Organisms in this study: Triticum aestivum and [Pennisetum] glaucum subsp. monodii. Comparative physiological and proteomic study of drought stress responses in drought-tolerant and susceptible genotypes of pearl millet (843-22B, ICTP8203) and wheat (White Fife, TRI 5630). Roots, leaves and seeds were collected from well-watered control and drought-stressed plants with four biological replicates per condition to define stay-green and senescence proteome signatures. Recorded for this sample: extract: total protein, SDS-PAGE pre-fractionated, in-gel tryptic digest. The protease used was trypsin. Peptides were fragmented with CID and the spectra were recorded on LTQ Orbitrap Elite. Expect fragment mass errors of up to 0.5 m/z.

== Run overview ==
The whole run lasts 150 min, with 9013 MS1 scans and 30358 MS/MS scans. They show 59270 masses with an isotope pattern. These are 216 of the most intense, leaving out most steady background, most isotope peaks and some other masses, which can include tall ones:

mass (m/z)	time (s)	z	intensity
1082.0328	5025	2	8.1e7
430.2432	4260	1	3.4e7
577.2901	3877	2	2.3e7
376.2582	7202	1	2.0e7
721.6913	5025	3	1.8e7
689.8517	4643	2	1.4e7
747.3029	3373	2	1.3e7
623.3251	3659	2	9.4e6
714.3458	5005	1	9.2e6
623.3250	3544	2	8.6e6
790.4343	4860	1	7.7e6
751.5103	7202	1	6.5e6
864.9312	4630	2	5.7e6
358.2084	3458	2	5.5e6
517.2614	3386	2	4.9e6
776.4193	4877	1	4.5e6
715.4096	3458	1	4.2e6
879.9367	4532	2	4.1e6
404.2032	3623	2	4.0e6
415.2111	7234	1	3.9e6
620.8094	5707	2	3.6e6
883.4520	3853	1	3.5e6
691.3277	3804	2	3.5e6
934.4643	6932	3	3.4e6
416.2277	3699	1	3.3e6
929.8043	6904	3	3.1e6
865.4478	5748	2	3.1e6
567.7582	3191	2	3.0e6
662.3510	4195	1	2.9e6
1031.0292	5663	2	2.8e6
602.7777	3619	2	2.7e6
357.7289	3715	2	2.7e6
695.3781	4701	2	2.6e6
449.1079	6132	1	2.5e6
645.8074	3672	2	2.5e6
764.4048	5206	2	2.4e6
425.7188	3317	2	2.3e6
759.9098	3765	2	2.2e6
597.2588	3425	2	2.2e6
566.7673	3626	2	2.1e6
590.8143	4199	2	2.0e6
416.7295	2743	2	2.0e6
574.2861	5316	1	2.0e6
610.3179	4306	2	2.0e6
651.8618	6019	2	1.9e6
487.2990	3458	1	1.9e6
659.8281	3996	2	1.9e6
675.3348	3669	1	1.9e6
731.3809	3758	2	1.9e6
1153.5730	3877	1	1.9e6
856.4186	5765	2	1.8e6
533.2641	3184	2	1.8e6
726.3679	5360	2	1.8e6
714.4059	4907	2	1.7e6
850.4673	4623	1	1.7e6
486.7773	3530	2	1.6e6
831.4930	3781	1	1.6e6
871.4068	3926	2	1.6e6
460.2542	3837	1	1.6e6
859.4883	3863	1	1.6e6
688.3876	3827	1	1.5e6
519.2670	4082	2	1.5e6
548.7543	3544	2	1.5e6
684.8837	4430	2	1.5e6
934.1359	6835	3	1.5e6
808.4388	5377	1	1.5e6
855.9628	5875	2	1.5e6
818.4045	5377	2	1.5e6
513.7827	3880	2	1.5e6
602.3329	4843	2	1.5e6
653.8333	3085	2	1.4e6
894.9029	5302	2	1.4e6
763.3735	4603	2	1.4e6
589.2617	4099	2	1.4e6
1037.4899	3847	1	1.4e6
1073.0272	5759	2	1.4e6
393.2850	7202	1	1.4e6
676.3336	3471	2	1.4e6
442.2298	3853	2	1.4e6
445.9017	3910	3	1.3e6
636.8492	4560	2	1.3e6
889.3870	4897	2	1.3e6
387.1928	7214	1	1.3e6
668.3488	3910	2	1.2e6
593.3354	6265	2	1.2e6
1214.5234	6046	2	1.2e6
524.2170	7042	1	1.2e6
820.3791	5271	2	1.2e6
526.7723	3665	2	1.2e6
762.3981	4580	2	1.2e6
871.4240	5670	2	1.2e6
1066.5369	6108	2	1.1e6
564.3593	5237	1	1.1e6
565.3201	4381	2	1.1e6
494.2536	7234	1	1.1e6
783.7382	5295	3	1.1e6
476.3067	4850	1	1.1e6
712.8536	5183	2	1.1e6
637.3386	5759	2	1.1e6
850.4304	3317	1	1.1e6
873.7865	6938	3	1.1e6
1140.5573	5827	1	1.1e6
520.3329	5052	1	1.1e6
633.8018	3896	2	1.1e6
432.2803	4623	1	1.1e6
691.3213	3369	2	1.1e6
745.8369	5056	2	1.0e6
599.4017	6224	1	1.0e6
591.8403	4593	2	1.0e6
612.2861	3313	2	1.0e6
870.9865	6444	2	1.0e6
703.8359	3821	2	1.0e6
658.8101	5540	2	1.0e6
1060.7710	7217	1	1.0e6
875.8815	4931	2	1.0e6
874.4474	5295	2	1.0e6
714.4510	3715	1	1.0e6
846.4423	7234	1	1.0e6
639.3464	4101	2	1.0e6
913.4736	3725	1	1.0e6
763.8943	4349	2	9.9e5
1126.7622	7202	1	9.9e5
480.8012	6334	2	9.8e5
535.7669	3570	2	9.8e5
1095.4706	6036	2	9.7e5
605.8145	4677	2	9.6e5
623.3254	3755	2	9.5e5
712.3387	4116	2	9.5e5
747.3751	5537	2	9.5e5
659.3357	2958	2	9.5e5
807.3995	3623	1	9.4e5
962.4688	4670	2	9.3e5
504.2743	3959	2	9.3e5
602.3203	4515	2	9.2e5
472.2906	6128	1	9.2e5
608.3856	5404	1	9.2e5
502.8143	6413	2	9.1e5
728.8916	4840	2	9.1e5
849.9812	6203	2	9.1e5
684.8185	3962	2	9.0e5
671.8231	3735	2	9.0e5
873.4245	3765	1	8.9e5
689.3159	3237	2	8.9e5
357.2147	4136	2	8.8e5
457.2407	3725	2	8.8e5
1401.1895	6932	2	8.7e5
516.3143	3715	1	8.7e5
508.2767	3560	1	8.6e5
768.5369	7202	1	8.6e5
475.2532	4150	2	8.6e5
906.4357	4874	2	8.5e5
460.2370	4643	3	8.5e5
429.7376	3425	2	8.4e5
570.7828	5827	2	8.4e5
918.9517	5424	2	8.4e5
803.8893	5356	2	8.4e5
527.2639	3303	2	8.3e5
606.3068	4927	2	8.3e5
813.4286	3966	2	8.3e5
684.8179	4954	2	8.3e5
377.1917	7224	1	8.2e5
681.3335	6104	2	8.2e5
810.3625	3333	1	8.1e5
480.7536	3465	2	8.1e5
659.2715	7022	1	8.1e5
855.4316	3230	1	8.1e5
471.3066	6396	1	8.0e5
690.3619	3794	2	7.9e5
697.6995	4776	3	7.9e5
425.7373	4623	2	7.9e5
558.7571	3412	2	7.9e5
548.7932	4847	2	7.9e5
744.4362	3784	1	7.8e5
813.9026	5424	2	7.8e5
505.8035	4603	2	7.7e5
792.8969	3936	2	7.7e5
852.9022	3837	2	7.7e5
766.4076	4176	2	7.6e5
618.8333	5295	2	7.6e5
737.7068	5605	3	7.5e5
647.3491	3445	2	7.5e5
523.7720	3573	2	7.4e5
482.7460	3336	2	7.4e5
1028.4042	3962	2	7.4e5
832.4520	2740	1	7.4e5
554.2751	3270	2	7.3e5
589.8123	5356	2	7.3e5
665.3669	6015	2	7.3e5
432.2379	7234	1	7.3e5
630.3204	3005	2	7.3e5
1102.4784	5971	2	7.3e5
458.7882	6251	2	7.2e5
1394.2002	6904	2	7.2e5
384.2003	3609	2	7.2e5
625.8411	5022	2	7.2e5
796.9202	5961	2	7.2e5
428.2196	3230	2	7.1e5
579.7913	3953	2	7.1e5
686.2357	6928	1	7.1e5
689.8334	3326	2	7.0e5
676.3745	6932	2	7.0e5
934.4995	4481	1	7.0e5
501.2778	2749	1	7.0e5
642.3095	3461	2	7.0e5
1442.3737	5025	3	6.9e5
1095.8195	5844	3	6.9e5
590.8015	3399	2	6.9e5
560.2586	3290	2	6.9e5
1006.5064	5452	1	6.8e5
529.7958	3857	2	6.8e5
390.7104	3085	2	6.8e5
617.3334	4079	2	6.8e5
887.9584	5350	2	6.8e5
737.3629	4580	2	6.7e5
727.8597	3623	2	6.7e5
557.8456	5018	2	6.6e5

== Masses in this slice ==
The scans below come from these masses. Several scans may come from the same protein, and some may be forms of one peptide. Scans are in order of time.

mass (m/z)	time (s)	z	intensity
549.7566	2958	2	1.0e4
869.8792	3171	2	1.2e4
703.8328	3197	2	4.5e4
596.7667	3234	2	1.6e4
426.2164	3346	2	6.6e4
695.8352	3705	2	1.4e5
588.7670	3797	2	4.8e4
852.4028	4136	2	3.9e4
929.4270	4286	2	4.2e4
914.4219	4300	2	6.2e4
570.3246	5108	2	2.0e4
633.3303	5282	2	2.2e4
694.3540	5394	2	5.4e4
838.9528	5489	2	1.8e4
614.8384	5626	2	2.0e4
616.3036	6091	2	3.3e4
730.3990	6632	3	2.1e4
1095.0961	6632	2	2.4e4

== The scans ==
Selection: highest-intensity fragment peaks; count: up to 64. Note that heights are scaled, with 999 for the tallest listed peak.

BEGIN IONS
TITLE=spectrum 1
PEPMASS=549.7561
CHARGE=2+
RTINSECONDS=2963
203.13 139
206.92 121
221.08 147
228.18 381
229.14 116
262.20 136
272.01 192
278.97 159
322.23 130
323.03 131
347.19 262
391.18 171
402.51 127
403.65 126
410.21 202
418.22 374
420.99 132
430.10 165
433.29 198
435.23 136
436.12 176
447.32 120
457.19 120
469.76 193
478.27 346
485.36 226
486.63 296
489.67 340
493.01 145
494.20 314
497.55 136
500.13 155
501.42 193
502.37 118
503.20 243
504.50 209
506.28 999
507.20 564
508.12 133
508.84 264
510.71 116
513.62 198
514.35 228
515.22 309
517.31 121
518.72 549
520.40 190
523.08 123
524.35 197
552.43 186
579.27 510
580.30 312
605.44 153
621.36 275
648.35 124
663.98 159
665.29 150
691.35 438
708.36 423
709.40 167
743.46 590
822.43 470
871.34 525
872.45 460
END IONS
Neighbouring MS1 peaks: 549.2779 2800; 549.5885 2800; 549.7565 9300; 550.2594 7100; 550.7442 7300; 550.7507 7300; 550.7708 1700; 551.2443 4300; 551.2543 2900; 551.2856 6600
Sequence: LNYETSESR, 99%
Protein: RRM domain-containing protein (LOC123180748, A0A3B5XWZ0, Triticum aestivum)
Peaks accounted for: y7 (871.34), y5 (579.27), b6-NH3 or y6-NH3 (691.35), y6 (708.36), b2 (228.18), y4 (478.27), b5 (621.36), b4-NH3 (503.20), b4 (520.40), y3 or b3 (391.18), y6 isotope (709.40), y2 (262.20)

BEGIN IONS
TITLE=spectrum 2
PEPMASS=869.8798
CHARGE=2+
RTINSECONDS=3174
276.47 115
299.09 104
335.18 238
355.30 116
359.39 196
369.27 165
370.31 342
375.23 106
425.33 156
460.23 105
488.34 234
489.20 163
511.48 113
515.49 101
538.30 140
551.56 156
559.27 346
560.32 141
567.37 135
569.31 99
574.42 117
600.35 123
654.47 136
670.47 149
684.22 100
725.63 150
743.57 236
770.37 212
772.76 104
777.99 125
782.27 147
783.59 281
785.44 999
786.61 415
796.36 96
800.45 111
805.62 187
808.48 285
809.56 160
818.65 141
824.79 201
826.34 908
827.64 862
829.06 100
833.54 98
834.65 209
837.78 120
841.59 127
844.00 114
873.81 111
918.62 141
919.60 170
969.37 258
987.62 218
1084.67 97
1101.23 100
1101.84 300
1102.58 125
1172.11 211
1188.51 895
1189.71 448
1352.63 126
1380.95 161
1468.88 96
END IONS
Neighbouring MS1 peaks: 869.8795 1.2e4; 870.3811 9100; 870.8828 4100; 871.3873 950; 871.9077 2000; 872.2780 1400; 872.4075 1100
Sequence: AAASSYSNDSPEAESPR, 99%
Protein: dynamin GTPase (LOC123163901, A0A3B6TMX1, Triticum aestivum)
Peaks accounted for: y7 (785.44), y11 (1188.51), y7 isotope (786.61), y5 (559.27), b5-H2O (370.31), y4 (488.34), y9 (987.62), y16++ (834.65), y3 (359.39), y10++ or b6 (551.56), y6-H2O (670.47), y5 isotope (560.32)

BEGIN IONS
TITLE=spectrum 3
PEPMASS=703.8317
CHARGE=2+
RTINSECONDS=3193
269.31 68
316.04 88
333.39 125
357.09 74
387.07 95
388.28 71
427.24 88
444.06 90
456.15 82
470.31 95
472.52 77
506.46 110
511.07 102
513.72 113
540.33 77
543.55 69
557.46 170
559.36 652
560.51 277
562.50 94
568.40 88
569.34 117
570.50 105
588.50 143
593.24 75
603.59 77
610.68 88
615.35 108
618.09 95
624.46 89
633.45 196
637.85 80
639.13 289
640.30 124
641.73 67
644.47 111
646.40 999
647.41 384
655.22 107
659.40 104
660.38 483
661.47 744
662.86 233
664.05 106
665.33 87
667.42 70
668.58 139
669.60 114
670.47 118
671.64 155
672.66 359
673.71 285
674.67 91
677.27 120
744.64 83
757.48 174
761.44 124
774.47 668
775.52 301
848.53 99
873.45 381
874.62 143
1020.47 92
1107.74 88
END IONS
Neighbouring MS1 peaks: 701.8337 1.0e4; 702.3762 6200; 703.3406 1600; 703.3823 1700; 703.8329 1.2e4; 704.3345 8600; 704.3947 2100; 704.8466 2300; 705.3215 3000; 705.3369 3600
Sequence: LGESM[Oxidation]VQSPEGTR, 99%
Protein: dynamin GTPase (LOC123163901, A0A3B6TMX1, Triticum aestivum)
Peaks accounted for: y6 (646.40), y7 (774.47), y5 (559.36), y6 isotope (647.41), y8 (873.45), y7 isotope (775.52), y5 isotope (560.51), b6 (633.45), y8 isotope (874.62), y3 (333.39), b7 (761.44), b6-H2O (615.35), y9++ (511.07), b8 (848.53), y9 (1020.47)

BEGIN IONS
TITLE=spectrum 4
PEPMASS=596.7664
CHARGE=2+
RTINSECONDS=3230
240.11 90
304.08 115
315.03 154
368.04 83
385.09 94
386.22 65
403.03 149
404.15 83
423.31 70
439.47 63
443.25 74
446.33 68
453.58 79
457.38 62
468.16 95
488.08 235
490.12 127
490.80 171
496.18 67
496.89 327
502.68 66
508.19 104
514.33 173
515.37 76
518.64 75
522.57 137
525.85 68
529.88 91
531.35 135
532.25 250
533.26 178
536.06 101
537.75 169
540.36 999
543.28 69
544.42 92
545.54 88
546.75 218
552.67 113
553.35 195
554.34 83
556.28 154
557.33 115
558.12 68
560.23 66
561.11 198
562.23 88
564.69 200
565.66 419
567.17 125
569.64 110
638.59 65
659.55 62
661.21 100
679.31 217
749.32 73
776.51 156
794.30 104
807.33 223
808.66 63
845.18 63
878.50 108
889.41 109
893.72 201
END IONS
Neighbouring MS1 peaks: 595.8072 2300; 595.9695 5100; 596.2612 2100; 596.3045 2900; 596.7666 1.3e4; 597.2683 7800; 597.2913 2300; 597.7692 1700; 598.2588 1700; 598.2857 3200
Sequence: [Acetyl]-ASGGAQM[Oxidation]EVER, 99%
Protein: PTM/DIR17-like Tudor domain-containing protein (CFC21_024365, A0A9R1EGQ9, Triticum aestivum)
Peaks accounted for: y10++ (540.36), y9++ (496.89), y4 (532.25), y6 (807.33), y5 (679.31), b4 (315.03), y3 (403.03), y2 (304.08), b9 (889.41), y7 (878.50), b7 (661.21), y8++ (468.16), b3-H2O (240.11), b5-H2O (368.04), b6-H2O (496.18)

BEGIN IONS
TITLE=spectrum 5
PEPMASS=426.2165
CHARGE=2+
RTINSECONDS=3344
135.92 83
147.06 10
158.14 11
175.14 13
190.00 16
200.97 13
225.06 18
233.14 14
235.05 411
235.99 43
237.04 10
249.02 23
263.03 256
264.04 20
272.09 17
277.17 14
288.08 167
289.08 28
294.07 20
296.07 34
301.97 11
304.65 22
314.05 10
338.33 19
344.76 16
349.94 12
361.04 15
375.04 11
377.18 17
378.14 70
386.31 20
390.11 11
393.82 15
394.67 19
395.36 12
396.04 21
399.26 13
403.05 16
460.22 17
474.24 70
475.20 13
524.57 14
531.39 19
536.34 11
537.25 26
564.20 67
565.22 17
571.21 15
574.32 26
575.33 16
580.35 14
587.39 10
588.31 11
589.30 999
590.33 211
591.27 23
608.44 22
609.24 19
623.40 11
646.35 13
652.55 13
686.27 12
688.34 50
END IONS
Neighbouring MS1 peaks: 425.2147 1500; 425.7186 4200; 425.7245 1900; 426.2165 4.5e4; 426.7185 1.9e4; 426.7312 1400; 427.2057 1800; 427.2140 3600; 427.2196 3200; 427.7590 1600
Sequence: YVDADLR, 99%
Protein: Late embryogenesis abundant protein LEA-2 subgroup domain-containing protein (1E5.1, I3NM14, Triticum aestivum)
Peaks accounted for: y5 (589.30), a2 (235.05), b2 (263.03), y5 isotope (590.33), y2 (288.08), b3 (378.14), y4 (474.24), b5 (564.20), y6 (688.34), b5 isotope (565.22), y4 isotope (475.20)

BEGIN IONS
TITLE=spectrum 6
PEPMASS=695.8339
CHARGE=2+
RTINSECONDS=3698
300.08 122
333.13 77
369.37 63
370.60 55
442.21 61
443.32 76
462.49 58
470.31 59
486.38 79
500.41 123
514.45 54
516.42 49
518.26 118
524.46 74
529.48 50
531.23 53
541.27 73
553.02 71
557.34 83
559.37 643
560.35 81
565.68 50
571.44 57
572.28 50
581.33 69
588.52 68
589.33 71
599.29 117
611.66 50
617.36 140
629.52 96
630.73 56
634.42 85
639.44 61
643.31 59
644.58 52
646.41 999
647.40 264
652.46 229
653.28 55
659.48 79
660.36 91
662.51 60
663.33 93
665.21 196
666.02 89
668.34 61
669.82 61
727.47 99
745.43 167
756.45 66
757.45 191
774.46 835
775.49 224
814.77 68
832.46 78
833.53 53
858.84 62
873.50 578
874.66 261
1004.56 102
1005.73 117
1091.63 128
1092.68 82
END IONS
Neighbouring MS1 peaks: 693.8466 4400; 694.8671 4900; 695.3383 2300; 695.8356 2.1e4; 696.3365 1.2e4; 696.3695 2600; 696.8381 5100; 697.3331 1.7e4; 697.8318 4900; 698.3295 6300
Compared with scan 3, this peptide measures about 16.00 Da lighter. Shared peaks include scan 3's y3, y5, y6, y7 and y8. Shifted by that mass: scan 3's b6 to 617.36, b7 to 745.43, b8 to 832.46, y9 to 1004.56.
Sequence: LGESMVQSPEGTR, 99%
Protein: dynamin GTPase (LOC123163901, A0A3B6TMX1, Triticum aestivum)
Peaks accounted for: y6 (646.41), y7 (774.46), y5 (559.37), y8 (873.50), y6 isotope (647.40), y8 isotope (874.66), y7 isotope (775.49), y7-NH3 (757.45), b7 (745.43), b6 (617.36), y10 (1091.63), b5-H2O (500.41), b3 (300.08), b5 (518.26), b6-H2O (599.29), y9 (1004.56), b7-H2O (727.47), y10 isotope (1092.68), y5 isotope (560.35), b8 (832.46), y3 (333.13), y5-H2O (541.27), a6 (589.33), y7-H2O (756.45), b4-H2O (369.37), y12++ (639.44), b8 isotope (833.53)

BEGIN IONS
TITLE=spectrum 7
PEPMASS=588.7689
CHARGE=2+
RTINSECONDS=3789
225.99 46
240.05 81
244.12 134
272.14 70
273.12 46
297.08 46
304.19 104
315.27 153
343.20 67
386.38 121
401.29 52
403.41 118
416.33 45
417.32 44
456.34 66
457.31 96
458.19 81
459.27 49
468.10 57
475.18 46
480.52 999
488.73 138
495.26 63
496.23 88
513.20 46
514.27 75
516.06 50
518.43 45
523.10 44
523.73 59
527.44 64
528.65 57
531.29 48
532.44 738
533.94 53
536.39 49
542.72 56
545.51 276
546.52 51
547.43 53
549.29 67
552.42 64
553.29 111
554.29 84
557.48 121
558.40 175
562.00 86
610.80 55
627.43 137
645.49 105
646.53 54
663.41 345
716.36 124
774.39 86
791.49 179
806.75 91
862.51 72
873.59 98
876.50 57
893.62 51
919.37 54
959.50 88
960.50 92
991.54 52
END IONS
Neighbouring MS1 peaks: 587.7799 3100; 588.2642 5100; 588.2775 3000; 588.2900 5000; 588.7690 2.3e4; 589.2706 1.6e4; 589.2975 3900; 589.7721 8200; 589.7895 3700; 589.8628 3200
Against scan 4, the neutral mass is about 15.99 Da lighter. The peaks in common include scan 4's b4, y2, y3 and y4. Moved by the same mass: scan 4's b9 to 873.59, y5 to 663.41, y6 to 791.49, y7 to 862.51.
Sequence: [Acetyl]-ASGGAQMEVER, 99%
Protein: PTM/DIR17-like Tudor domain-containing protein (CFC21_024365, A0A9R1EGQ9, Triticum aestivum)
Peaks accounted for: y4 (532.44), y5 (663.41), y6 (791.49), b4 (315.27), b7-H2O (627.43), b5 or y3-NH3 (386.38), y3 (403.41), b7 or y5-H2O (645.49), y2 (304.19), b9 (873.59), y9-NH3 (959.50), b8 (774.39), b6 (514.27), y7 (862.51)

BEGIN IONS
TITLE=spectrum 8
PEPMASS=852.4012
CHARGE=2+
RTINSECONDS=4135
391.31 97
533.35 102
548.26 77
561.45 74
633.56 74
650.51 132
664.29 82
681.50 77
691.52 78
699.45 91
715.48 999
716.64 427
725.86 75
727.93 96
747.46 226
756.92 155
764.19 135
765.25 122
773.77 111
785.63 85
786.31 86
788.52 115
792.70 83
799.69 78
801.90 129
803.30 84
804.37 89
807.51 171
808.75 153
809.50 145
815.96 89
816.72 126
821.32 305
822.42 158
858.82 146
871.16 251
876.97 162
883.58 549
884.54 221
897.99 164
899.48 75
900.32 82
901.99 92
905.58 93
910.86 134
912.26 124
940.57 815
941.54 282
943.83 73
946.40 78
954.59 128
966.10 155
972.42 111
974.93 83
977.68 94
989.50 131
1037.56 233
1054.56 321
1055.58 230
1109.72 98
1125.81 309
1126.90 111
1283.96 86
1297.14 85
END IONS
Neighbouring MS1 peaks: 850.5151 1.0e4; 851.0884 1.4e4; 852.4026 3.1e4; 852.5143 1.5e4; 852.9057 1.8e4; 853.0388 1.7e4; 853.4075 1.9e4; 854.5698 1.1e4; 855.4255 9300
Sequence: SAFDSAANGPAPNIESR, 99%
Protein: dynamin GTPase (LOC123163901, A0A3B6TMX1, Triticum aestivum)
Peaks accounted for: y6 (715.48), y9 (940.57), y8 (883.58), y6 isotope (716.64), y10 (1054.56), y11 (1125.81), b9 (821.32), y9 isotope (941.54), y10-NH3 (1037.56), y10 isotope (1055.58), b8-NH3 (747.46), y8 isotope (884.54), b9 isotope (822.42), b7 (650.51), b11 (989.50), y11 isotope (1126.90), b11-NH3 (972.42), y3 (391.31), b9-NH3 (804.37), y13 (1283.96), y7 (786.31), b9-H2O (803.30), y13-H2O++ (633.56), b6-H2O (561.45)

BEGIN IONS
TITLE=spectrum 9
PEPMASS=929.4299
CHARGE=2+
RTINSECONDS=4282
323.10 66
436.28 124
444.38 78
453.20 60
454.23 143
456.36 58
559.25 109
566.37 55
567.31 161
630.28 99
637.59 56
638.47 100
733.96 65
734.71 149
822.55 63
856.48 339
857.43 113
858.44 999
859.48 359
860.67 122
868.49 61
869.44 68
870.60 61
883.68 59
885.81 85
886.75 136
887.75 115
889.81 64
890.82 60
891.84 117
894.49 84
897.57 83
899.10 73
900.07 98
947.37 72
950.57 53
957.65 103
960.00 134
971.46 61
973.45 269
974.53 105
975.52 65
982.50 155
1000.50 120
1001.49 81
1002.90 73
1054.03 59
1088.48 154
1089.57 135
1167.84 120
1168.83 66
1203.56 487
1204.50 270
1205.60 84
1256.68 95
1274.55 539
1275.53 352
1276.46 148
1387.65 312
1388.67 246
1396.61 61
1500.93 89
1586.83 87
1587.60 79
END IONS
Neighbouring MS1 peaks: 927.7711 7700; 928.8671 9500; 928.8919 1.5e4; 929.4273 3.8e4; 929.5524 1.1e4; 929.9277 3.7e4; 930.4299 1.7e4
Sequence: QAASLLADDDPSDDTAPR, 99%
Protein: dynamin GTPase (LOC123163901, A0A3B6TMX1, Triticum aestivum)
Peaks accounted for: y8 (858.44), y12 (1274.55), y11 (1203.56), y8 isotope (859.48), y12 isotope (1275.53), y17-H2O++ (856.48), y13 (1387.65), y11 isotope (1204.50), y9 (973.45), y13 isotope (1388.67), b6-NH3 (567.31), b10-H2O (982.50), y10 (1088.48), b5-NH3 (454.23), y10 isotope (1089.57), b10 (1000.50), y5 (559.25), y9 isotope (974.53), b7-NH3 (638.47), b16 (1586.83), b10 isotope (1001.49), y4 (444.38), b9-NH3 (868.49), b14-H2O (1396.61), b5-H2O (453.20), b6-H2O (566.37)

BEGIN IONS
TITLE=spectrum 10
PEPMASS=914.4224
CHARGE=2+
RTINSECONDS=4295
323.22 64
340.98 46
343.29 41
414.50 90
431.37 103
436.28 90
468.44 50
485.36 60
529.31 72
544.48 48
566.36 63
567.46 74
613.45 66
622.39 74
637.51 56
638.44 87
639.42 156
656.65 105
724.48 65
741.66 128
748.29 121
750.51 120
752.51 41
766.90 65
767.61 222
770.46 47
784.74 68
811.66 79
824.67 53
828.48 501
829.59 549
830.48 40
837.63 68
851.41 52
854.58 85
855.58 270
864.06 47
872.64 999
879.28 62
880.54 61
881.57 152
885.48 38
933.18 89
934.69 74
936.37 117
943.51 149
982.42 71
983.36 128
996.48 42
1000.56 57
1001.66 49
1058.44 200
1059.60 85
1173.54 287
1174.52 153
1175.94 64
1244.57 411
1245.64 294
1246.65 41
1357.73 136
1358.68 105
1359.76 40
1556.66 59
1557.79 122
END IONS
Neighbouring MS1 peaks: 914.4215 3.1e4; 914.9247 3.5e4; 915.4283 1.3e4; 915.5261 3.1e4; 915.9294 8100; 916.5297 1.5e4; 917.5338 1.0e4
Sequence: QAASLLADDDPSDDAAPR, 99%
Protein: a variant or close relative of dynamin GTPase (LOC123163901, A0A3B6TMX1, Triticum aestivum)
Peaks accounted for: y8 (828.48), y12 (1244.57), y12 isotope (1245.64), y11 (1173.54), y10 (1058.44), y11 isotope (1174.52), y9 (943.51), y13 (1357.73), y15 (1557.79), y13 isotope (1358.68), y4 (414.50), b7-NH3 (638.44), y10 isotope (1059.60), b6-NH3 (567.46), y5 (529.31), b6-H2O (566.36), b16 (1556.66), b10 (1000.56), b7-H2O (637.51), b8 (770.46), y3 (343.29), b8-H2O (752.51), b9 (885.48)

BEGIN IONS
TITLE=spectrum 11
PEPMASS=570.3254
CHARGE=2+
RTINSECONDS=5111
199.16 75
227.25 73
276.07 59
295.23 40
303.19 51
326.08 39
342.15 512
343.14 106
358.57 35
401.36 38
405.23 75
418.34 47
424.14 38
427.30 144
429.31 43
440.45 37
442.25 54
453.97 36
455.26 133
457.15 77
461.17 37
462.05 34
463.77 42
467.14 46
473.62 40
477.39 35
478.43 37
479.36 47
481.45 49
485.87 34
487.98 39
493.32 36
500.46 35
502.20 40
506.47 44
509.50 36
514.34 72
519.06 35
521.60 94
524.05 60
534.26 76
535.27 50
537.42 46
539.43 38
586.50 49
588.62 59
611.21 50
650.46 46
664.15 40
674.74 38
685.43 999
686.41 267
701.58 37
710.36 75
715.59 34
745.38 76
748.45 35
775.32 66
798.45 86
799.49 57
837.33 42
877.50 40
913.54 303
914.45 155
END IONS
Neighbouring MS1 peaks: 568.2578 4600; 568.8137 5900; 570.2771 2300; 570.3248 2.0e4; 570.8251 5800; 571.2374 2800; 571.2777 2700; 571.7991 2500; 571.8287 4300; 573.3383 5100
Sequence: LIDLPGLDQR, 65%; alternatively LIDLPGIDQR, 35%
I/L variants: identical fragment masses.
Protein: dynamin GTPase (LOC123163901, A0A3B6TMX1, Triticum aestivum)
Fragments explained for the leading candidate: y6 (685.43), b3 (342.15), y8 (913.54), y6 isotope (686.41), y8 isotope (914.45), a4 (427.30), b4 (455.26), y7 (798.45), b5-H2O (534.26), a2 (199.16), b2 (227.25), y7 isotope (799.49), y2 (303.19), y3 (418.34)

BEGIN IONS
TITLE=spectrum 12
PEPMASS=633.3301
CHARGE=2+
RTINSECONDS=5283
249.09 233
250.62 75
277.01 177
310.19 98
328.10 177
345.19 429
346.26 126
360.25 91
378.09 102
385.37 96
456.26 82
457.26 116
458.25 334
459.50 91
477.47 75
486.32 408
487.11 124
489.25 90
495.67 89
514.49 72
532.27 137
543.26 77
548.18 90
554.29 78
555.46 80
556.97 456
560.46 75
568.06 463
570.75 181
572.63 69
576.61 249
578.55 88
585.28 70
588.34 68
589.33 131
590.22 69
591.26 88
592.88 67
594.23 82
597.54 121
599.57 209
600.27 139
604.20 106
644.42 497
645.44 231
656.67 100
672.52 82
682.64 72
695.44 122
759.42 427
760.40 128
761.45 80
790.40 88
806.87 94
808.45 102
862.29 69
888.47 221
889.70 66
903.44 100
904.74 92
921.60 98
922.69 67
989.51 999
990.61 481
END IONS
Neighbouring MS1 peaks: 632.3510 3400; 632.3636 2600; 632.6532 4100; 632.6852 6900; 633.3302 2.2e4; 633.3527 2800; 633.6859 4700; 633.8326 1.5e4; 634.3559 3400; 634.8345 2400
Sequence: LYTEDWIGLR, 99%
Protein: Palmitoyl-protein thioesterase 1 (LOC123181670, A0A3B5ZWC3, Triticum aestivum)
Peaks accounted for: y8 (989.51), y5 (644.42), y8 isotope (990.61), y3 (345.19), y6 (759.42), y4 (458.25), a2 (249.09), y5 isotope (645.44), y7 (888.47), y6 isotope (760.40), b5-H2O (604.20), b3 (378.09), b6 (808.45), b7-H2O (903.44), b3-H2O (360.25), b4-H2O (489.25), b6-H2O (790.40), a5 (594.23)

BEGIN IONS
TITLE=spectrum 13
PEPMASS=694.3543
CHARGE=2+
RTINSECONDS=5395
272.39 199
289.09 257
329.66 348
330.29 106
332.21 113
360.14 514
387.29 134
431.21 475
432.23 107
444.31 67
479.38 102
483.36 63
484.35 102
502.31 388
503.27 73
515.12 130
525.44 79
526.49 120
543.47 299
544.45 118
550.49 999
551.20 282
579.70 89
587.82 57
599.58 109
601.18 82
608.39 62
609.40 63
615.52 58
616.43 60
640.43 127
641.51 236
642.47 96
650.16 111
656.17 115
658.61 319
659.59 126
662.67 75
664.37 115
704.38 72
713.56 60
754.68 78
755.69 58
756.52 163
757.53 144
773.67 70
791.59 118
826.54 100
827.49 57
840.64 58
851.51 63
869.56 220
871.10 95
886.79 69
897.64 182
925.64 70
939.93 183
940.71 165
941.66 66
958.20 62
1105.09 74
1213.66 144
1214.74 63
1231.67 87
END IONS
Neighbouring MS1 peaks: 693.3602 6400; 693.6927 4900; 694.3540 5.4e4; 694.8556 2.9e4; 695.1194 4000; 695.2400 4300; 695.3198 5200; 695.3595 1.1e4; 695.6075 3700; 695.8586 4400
Sequence: [Acetyl]-MDAAALDDVIRR, 99%
Protein: Serine/threonine-protein phosphatase (CFC21_096267, A0A9R1MH54, Triticum aestivum)
Peaks accounted for: y10++ (550.49), b3 (360.14), b4 (431.21), b5 (502.31), y5 (658.61), y4 (543.47), b2 (289.09), y5-NH3 (641.51), y7-NH3 (869.56), b11 (1213.66), y6++ (387.29), y9++ (515.12), y5-H2O (640.43), y5 isotope (659.59), y4-NH3 (526.49), y4 isotope (544.45), a3 (332.21), b4 isotope (432.23), b5-H2O (484.35), y8++ (479.38), y5-NH3 isotope (642.47), y4-H2O (525.44), b5 isotope (503.27), y3 (444.31), b6 (615.52)

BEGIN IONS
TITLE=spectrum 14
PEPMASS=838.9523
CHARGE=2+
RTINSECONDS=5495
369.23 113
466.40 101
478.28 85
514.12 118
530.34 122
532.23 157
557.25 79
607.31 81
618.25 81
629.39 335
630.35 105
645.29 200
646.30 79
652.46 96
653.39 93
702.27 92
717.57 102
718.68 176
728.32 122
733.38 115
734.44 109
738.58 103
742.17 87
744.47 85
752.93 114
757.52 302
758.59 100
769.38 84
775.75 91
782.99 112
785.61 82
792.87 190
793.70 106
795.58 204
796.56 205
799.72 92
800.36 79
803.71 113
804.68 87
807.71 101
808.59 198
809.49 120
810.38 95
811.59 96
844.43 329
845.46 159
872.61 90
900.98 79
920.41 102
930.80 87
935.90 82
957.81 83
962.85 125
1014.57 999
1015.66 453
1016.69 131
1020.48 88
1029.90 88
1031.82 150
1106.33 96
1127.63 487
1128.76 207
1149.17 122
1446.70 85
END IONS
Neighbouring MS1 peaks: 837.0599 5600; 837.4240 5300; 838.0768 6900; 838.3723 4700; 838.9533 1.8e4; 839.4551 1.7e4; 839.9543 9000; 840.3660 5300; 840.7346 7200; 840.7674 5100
Sequence: EGYSIIGLSQGNLIGR, 90%
Protein: Palmitoyl-protein thioesterase 1 (LOC123181670, A0A3B5ZWC3, Triticum aestivum)
Peaks accounted for: y10 (1014.57), y11 (1127.63), y10 isotope (1015.66), y6 (629.39), y8 (844.43), y7 (757.52), y11 isotope (1128.76), b6-H2O (645.29), y8 isotope (845.46), b5-H2O (532.23), y6 isotope (630.35), b9 (920.41), y7 isotope (758.59), b7-H2O (702.27)

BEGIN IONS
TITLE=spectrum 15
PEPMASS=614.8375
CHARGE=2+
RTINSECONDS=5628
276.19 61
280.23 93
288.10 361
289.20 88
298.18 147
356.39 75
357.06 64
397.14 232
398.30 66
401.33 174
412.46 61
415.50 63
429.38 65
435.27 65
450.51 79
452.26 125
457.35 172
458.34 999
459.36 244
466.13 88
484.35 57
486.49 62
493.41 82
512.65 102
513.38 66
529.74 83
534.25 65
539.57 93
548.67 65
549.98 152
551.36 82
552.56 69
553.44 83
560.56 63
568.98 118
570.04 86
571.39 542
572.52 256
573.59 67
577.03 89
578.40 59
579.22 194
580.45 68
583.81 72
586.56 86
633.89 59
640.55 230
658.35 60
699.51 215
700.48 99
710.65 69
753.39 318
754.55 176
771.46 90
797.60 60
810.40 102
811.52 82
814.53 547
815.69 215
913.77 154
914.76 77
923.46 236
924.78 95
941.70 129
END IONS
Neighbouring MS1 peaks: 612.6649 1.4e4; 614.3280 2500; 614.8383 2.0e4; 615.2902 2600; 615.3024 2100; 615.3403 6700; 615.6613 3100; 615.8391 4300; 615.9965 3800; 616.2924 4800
Sequence: EWVDQLGILR, 99%
Protein: Glycosyltransferase (CFC21_059599, A0A9R1GQH9, Triticum aestivum)
Peaks accounted for: y4 (458.34), y7 (814.53), y5 (571.39), a2 or y2 (288.10), b6-H2O (753.39), y5 isotope (572.52), y4 isotope (459.36), b8-H2O (923.46), b3-H2O (397.14), y6 (699.51), y7 isotope (815.69), b6-H2O isotope (754.55), y3 (401.33), y8++ (457.35), b2-H2O (298.18), b7-H2O (810.40), y6 isotope (700.48), b6 (771.46), b3-H2O isotope (398.30), b5 (658.35)

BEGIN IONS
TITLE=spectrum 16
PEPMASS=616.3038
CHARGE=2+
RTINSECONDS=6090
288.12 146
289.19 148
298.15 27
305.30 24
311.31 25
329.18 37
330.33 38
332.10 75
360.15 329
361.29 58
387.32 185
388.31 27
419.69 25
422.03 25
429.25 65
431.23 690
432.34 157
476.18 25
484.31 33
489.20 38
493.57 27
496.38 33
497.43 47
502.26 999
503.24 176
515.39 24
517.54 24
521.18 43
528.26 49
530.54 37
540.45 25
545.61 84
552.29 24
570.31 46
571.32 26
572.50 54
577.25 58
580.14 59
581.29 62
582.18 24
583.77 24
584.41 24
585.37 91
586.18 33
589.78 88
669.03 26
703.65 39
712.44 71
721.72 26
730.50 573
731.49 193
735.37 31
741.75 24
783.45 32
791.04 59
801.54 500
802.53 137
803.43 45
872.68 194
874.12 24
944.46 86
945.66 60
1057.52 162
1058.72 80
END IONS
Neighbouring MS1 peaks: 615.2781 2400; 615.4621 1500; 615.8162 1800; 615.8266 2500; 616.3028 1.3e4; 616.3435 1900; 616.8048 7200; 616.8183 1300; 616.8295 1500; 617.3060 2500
Compared with scan 13, the neutral mass is about 156.10 Da lighter. Shared peaks include that scan's b2, b3 and b4. Shifted by that mass: scan 13's b11 to 1057.52 (b10 here), y3 to 288.12 (y2 here), y4 to 387.32 (y3 here).
Sequence: [Acetyl]-MDAAALDDVIR, 99%
Protein: Serine/threonine-protein phosphatase (CFC21_096267, A0A9R1MH54, Triticum aestivum)
Peaks accounted for: b5 or y4 (502.26), b4 (431.23), y6 (730.50), y7 (801.54), b3 (360.15), y8 (872.68), y6 isotope (731.49), y3 (387.32), b10 (1057.52), b4 isotope (432.34), b2 (289.19), y2 (288.12), y7 isotope (802.53), b9 (944.46), a3 (332.10), b3 isotope (361.29), y7-H2O (783.45), y3 isotope (388.31)

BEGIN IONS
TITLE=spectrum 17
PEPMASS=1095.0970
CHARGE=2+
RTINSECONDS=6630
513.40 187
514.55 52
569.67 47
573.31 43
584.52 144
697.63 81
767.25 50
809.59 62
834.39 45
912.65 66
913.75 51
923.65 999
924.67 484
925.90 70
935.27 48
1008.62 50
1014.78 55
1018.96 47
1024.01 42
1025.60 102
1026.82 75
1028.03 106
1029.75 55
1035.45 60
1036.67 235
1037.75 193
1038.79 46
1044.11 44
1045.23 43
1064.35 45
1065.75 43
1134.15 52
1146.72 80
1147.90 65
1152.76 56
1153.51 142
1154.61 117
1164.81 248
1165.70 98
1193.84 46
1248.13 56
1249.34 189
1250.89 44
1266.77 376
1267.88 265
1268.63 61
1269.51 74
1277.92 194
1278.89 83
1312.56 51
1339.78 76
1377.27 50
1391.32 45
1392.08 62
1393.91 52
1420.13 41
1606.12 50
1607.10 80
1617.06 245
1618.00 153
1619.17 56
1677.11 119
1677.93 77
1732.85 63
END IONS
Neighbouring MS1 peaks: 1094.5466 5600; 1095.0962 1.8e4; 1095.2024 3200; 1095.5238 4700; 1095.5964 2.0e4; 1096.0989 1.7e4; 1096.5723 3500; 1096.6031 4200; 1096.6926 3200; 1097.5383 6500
Sequence: DASALDPELLQLPELAPGALR, 99%
Protein: EF-hand domain-containing protein (CFC21_006417, A0A9R1DBX7, Triticum aestivum)
Peaks accounted for: y9 (923.65), y9 isotope (924.67), b12 (1266.77), b12 isotope (1267.88), y11 (1164.81), y15 (1617.06), y10 (1036.67), y12 (1277.92), y10 isotope (1037.75), y5 (513.40), y15 isotope (1618.00), y6 (584.52), b16 (1677.11), b10 (1025.60), y11 isotope (1165.70), y12 isotope (1278.89), y7 (697.63), y11-H2O (1146.72), b16 isotope (1677.93), b9 (912.65), y11-H2O isotope (1147.90), y8-NH3 (809.59), y5 isotope (514.55), b6 (573.31)

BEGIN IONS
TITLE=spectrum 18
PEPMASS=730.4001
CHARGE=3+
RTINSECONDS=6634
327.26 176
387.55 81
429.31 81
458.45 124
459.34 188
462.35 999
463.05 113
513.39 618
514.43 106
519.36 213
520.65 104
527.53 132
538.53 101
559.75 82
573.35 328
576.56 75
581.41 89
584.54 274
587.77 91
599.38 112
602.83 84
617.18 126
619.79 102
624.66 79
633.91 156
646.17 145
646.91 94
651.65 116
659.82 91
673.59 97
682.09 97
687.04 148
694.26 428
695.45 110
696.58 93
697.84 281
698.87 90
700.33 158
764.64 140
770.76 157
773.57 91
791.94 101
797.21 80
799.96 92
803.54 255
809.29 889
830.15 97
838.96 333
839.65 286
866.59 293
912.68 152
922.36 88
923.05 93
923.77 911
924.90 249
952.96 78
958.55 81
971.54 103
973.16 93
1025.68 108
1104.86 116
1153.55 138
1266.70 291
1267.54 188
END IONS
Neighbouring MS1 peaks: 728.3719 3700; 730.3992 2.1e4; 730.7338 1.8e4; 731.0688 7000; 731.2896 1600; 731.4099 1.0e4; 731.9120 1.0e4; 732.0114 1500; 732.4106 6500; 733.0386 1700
The same neutral mass as scan 17, in a different charge state and at about the same time. The peaks in common include that scan's b6, b9, b10, b12, y5, y6 and y9.
Sequence: DASALDPELLQLPELAPGALR, 99%
Protein: EF-hand domain-containing protein (CFC21_006417, A0A9R1DBX7, Triticum aestivum)
Peaks accounted for: y9++ (462.35), y9 (923.77), y15++ (809.29), y5 (513.39), b16++ (838.96), b6 (573.35), y16++ (866.59), b12 (1266.70), y6 (584.54), b15++ (803.54), y9 isotope (924.90), b12 isotope (1267.54), b4-H2O (327.26), b12++ (633.91), b9 (912.68), b11 (1153.55), b5 (458.45), b10 (1025.68), y5 isotope (514.43), y17++ (923.05)

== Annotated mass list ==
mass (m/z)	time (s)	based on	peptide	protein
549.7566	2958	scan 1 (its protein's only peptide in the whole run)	LNYETSESR	RRM domain-containing protein (A0A3B5XWZ0) (rests on one peptide)
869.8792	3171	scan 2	AAASSYSNDSPEAESPR	dynamin GTPase (A0A3B6TMX1)
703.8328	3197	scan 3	LGESM[Oxidation]VQSPEGTR	dynamin GTPase (A0A3B6TMX1)
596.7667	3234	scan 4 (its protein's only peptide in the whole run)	[Acetyl]-ASGGAQM[Oxidation]EVER	PTM/DIR17-like Tudor domain-containing protein (A0A9R1EGQ9) (rests on one peptide)
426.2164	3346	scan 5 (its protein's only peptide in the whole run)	YVDADLR	1E5.1 (rests on one peptide)
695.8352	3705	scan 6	LGESMVQSPEGTR	dynamin GTPase (A0A3B6TMX1)
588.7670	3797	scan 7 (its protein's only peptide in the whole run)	[Acetyl]-ASGGAQMEVER	PTM/DIR17-like Tudor domain-containing protein (A0A9R1EGQ9) (rests on one peptide)
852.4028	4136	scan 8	SAFDSAANGPAPNIESR	dynamin GTPase (A0A3B6TMX1)
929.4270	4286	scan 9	QAASLLADDDPSDDTAPR	dynamin GTPase (A0A3B6TMX1)
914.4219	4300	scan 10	QAASLLADDDPSDDAAPR	a variant or close relative of dynamin GTPase (A0A3B6TMX1)
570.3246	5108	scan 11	LIDLPGLDQR (I or L uncertain)	dynamin GTPase (A0A3B6TMX1)
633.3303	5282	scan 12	LYTEDWIGLR	Palmitoyl-protein thioesterase 1 (A0A3B5ZWC3)
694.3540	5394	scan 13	[Acetyl]-MDAAALDDVIRR	Serine/threonine-protein phosphatase (A0A9R1MH54)
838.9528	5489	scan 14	EGYSIIGLSQGNLIGR	Palmitoyl-protein thioesterase 1 (A0A3B5ZWC3)
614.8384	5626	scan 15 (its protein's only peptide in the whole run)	EWVDQLGILR	Glycosyltransferase (A0A9R1GQH9) (rests on one peptide)
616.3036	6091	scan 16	[Acetyl]-MDAAALDDVIR	Serine/threonine-protein phosphatase (A0A9R1MH54)
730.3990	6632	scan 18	DASALDPELLQLPELAPGALR	EF-hand domain-containing protein (A0A9R1DBX7)
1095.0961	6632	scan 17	DASALDPELLQLPELAPGALR	EF-hand domain-containing protein (A0A9R1DBX7)

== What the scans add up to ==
- Scans 2, 3, 6, 8, 9, 10 and 11: 6 peptides of dynamin GTPase (LOC123163901, A0A3B6TMX1, Triticum aestivum) or of its close relatives.
- Scans 12 and 14: 2 peptides of Palmitoyl-protein thioesterase 1 (LOC123181670, A0A3B5ZWC3, Triticum aestivum). These scans cover residues 97-112 and 254-263 of its 313 residues.
- Scans 13 and 16: 2 peptides of Serine/threonine-protein phosphatase (CFC21_096267, A0A9R1MH54, Triticum aestivum). These scans cover residues 1-12 of its 321 residues.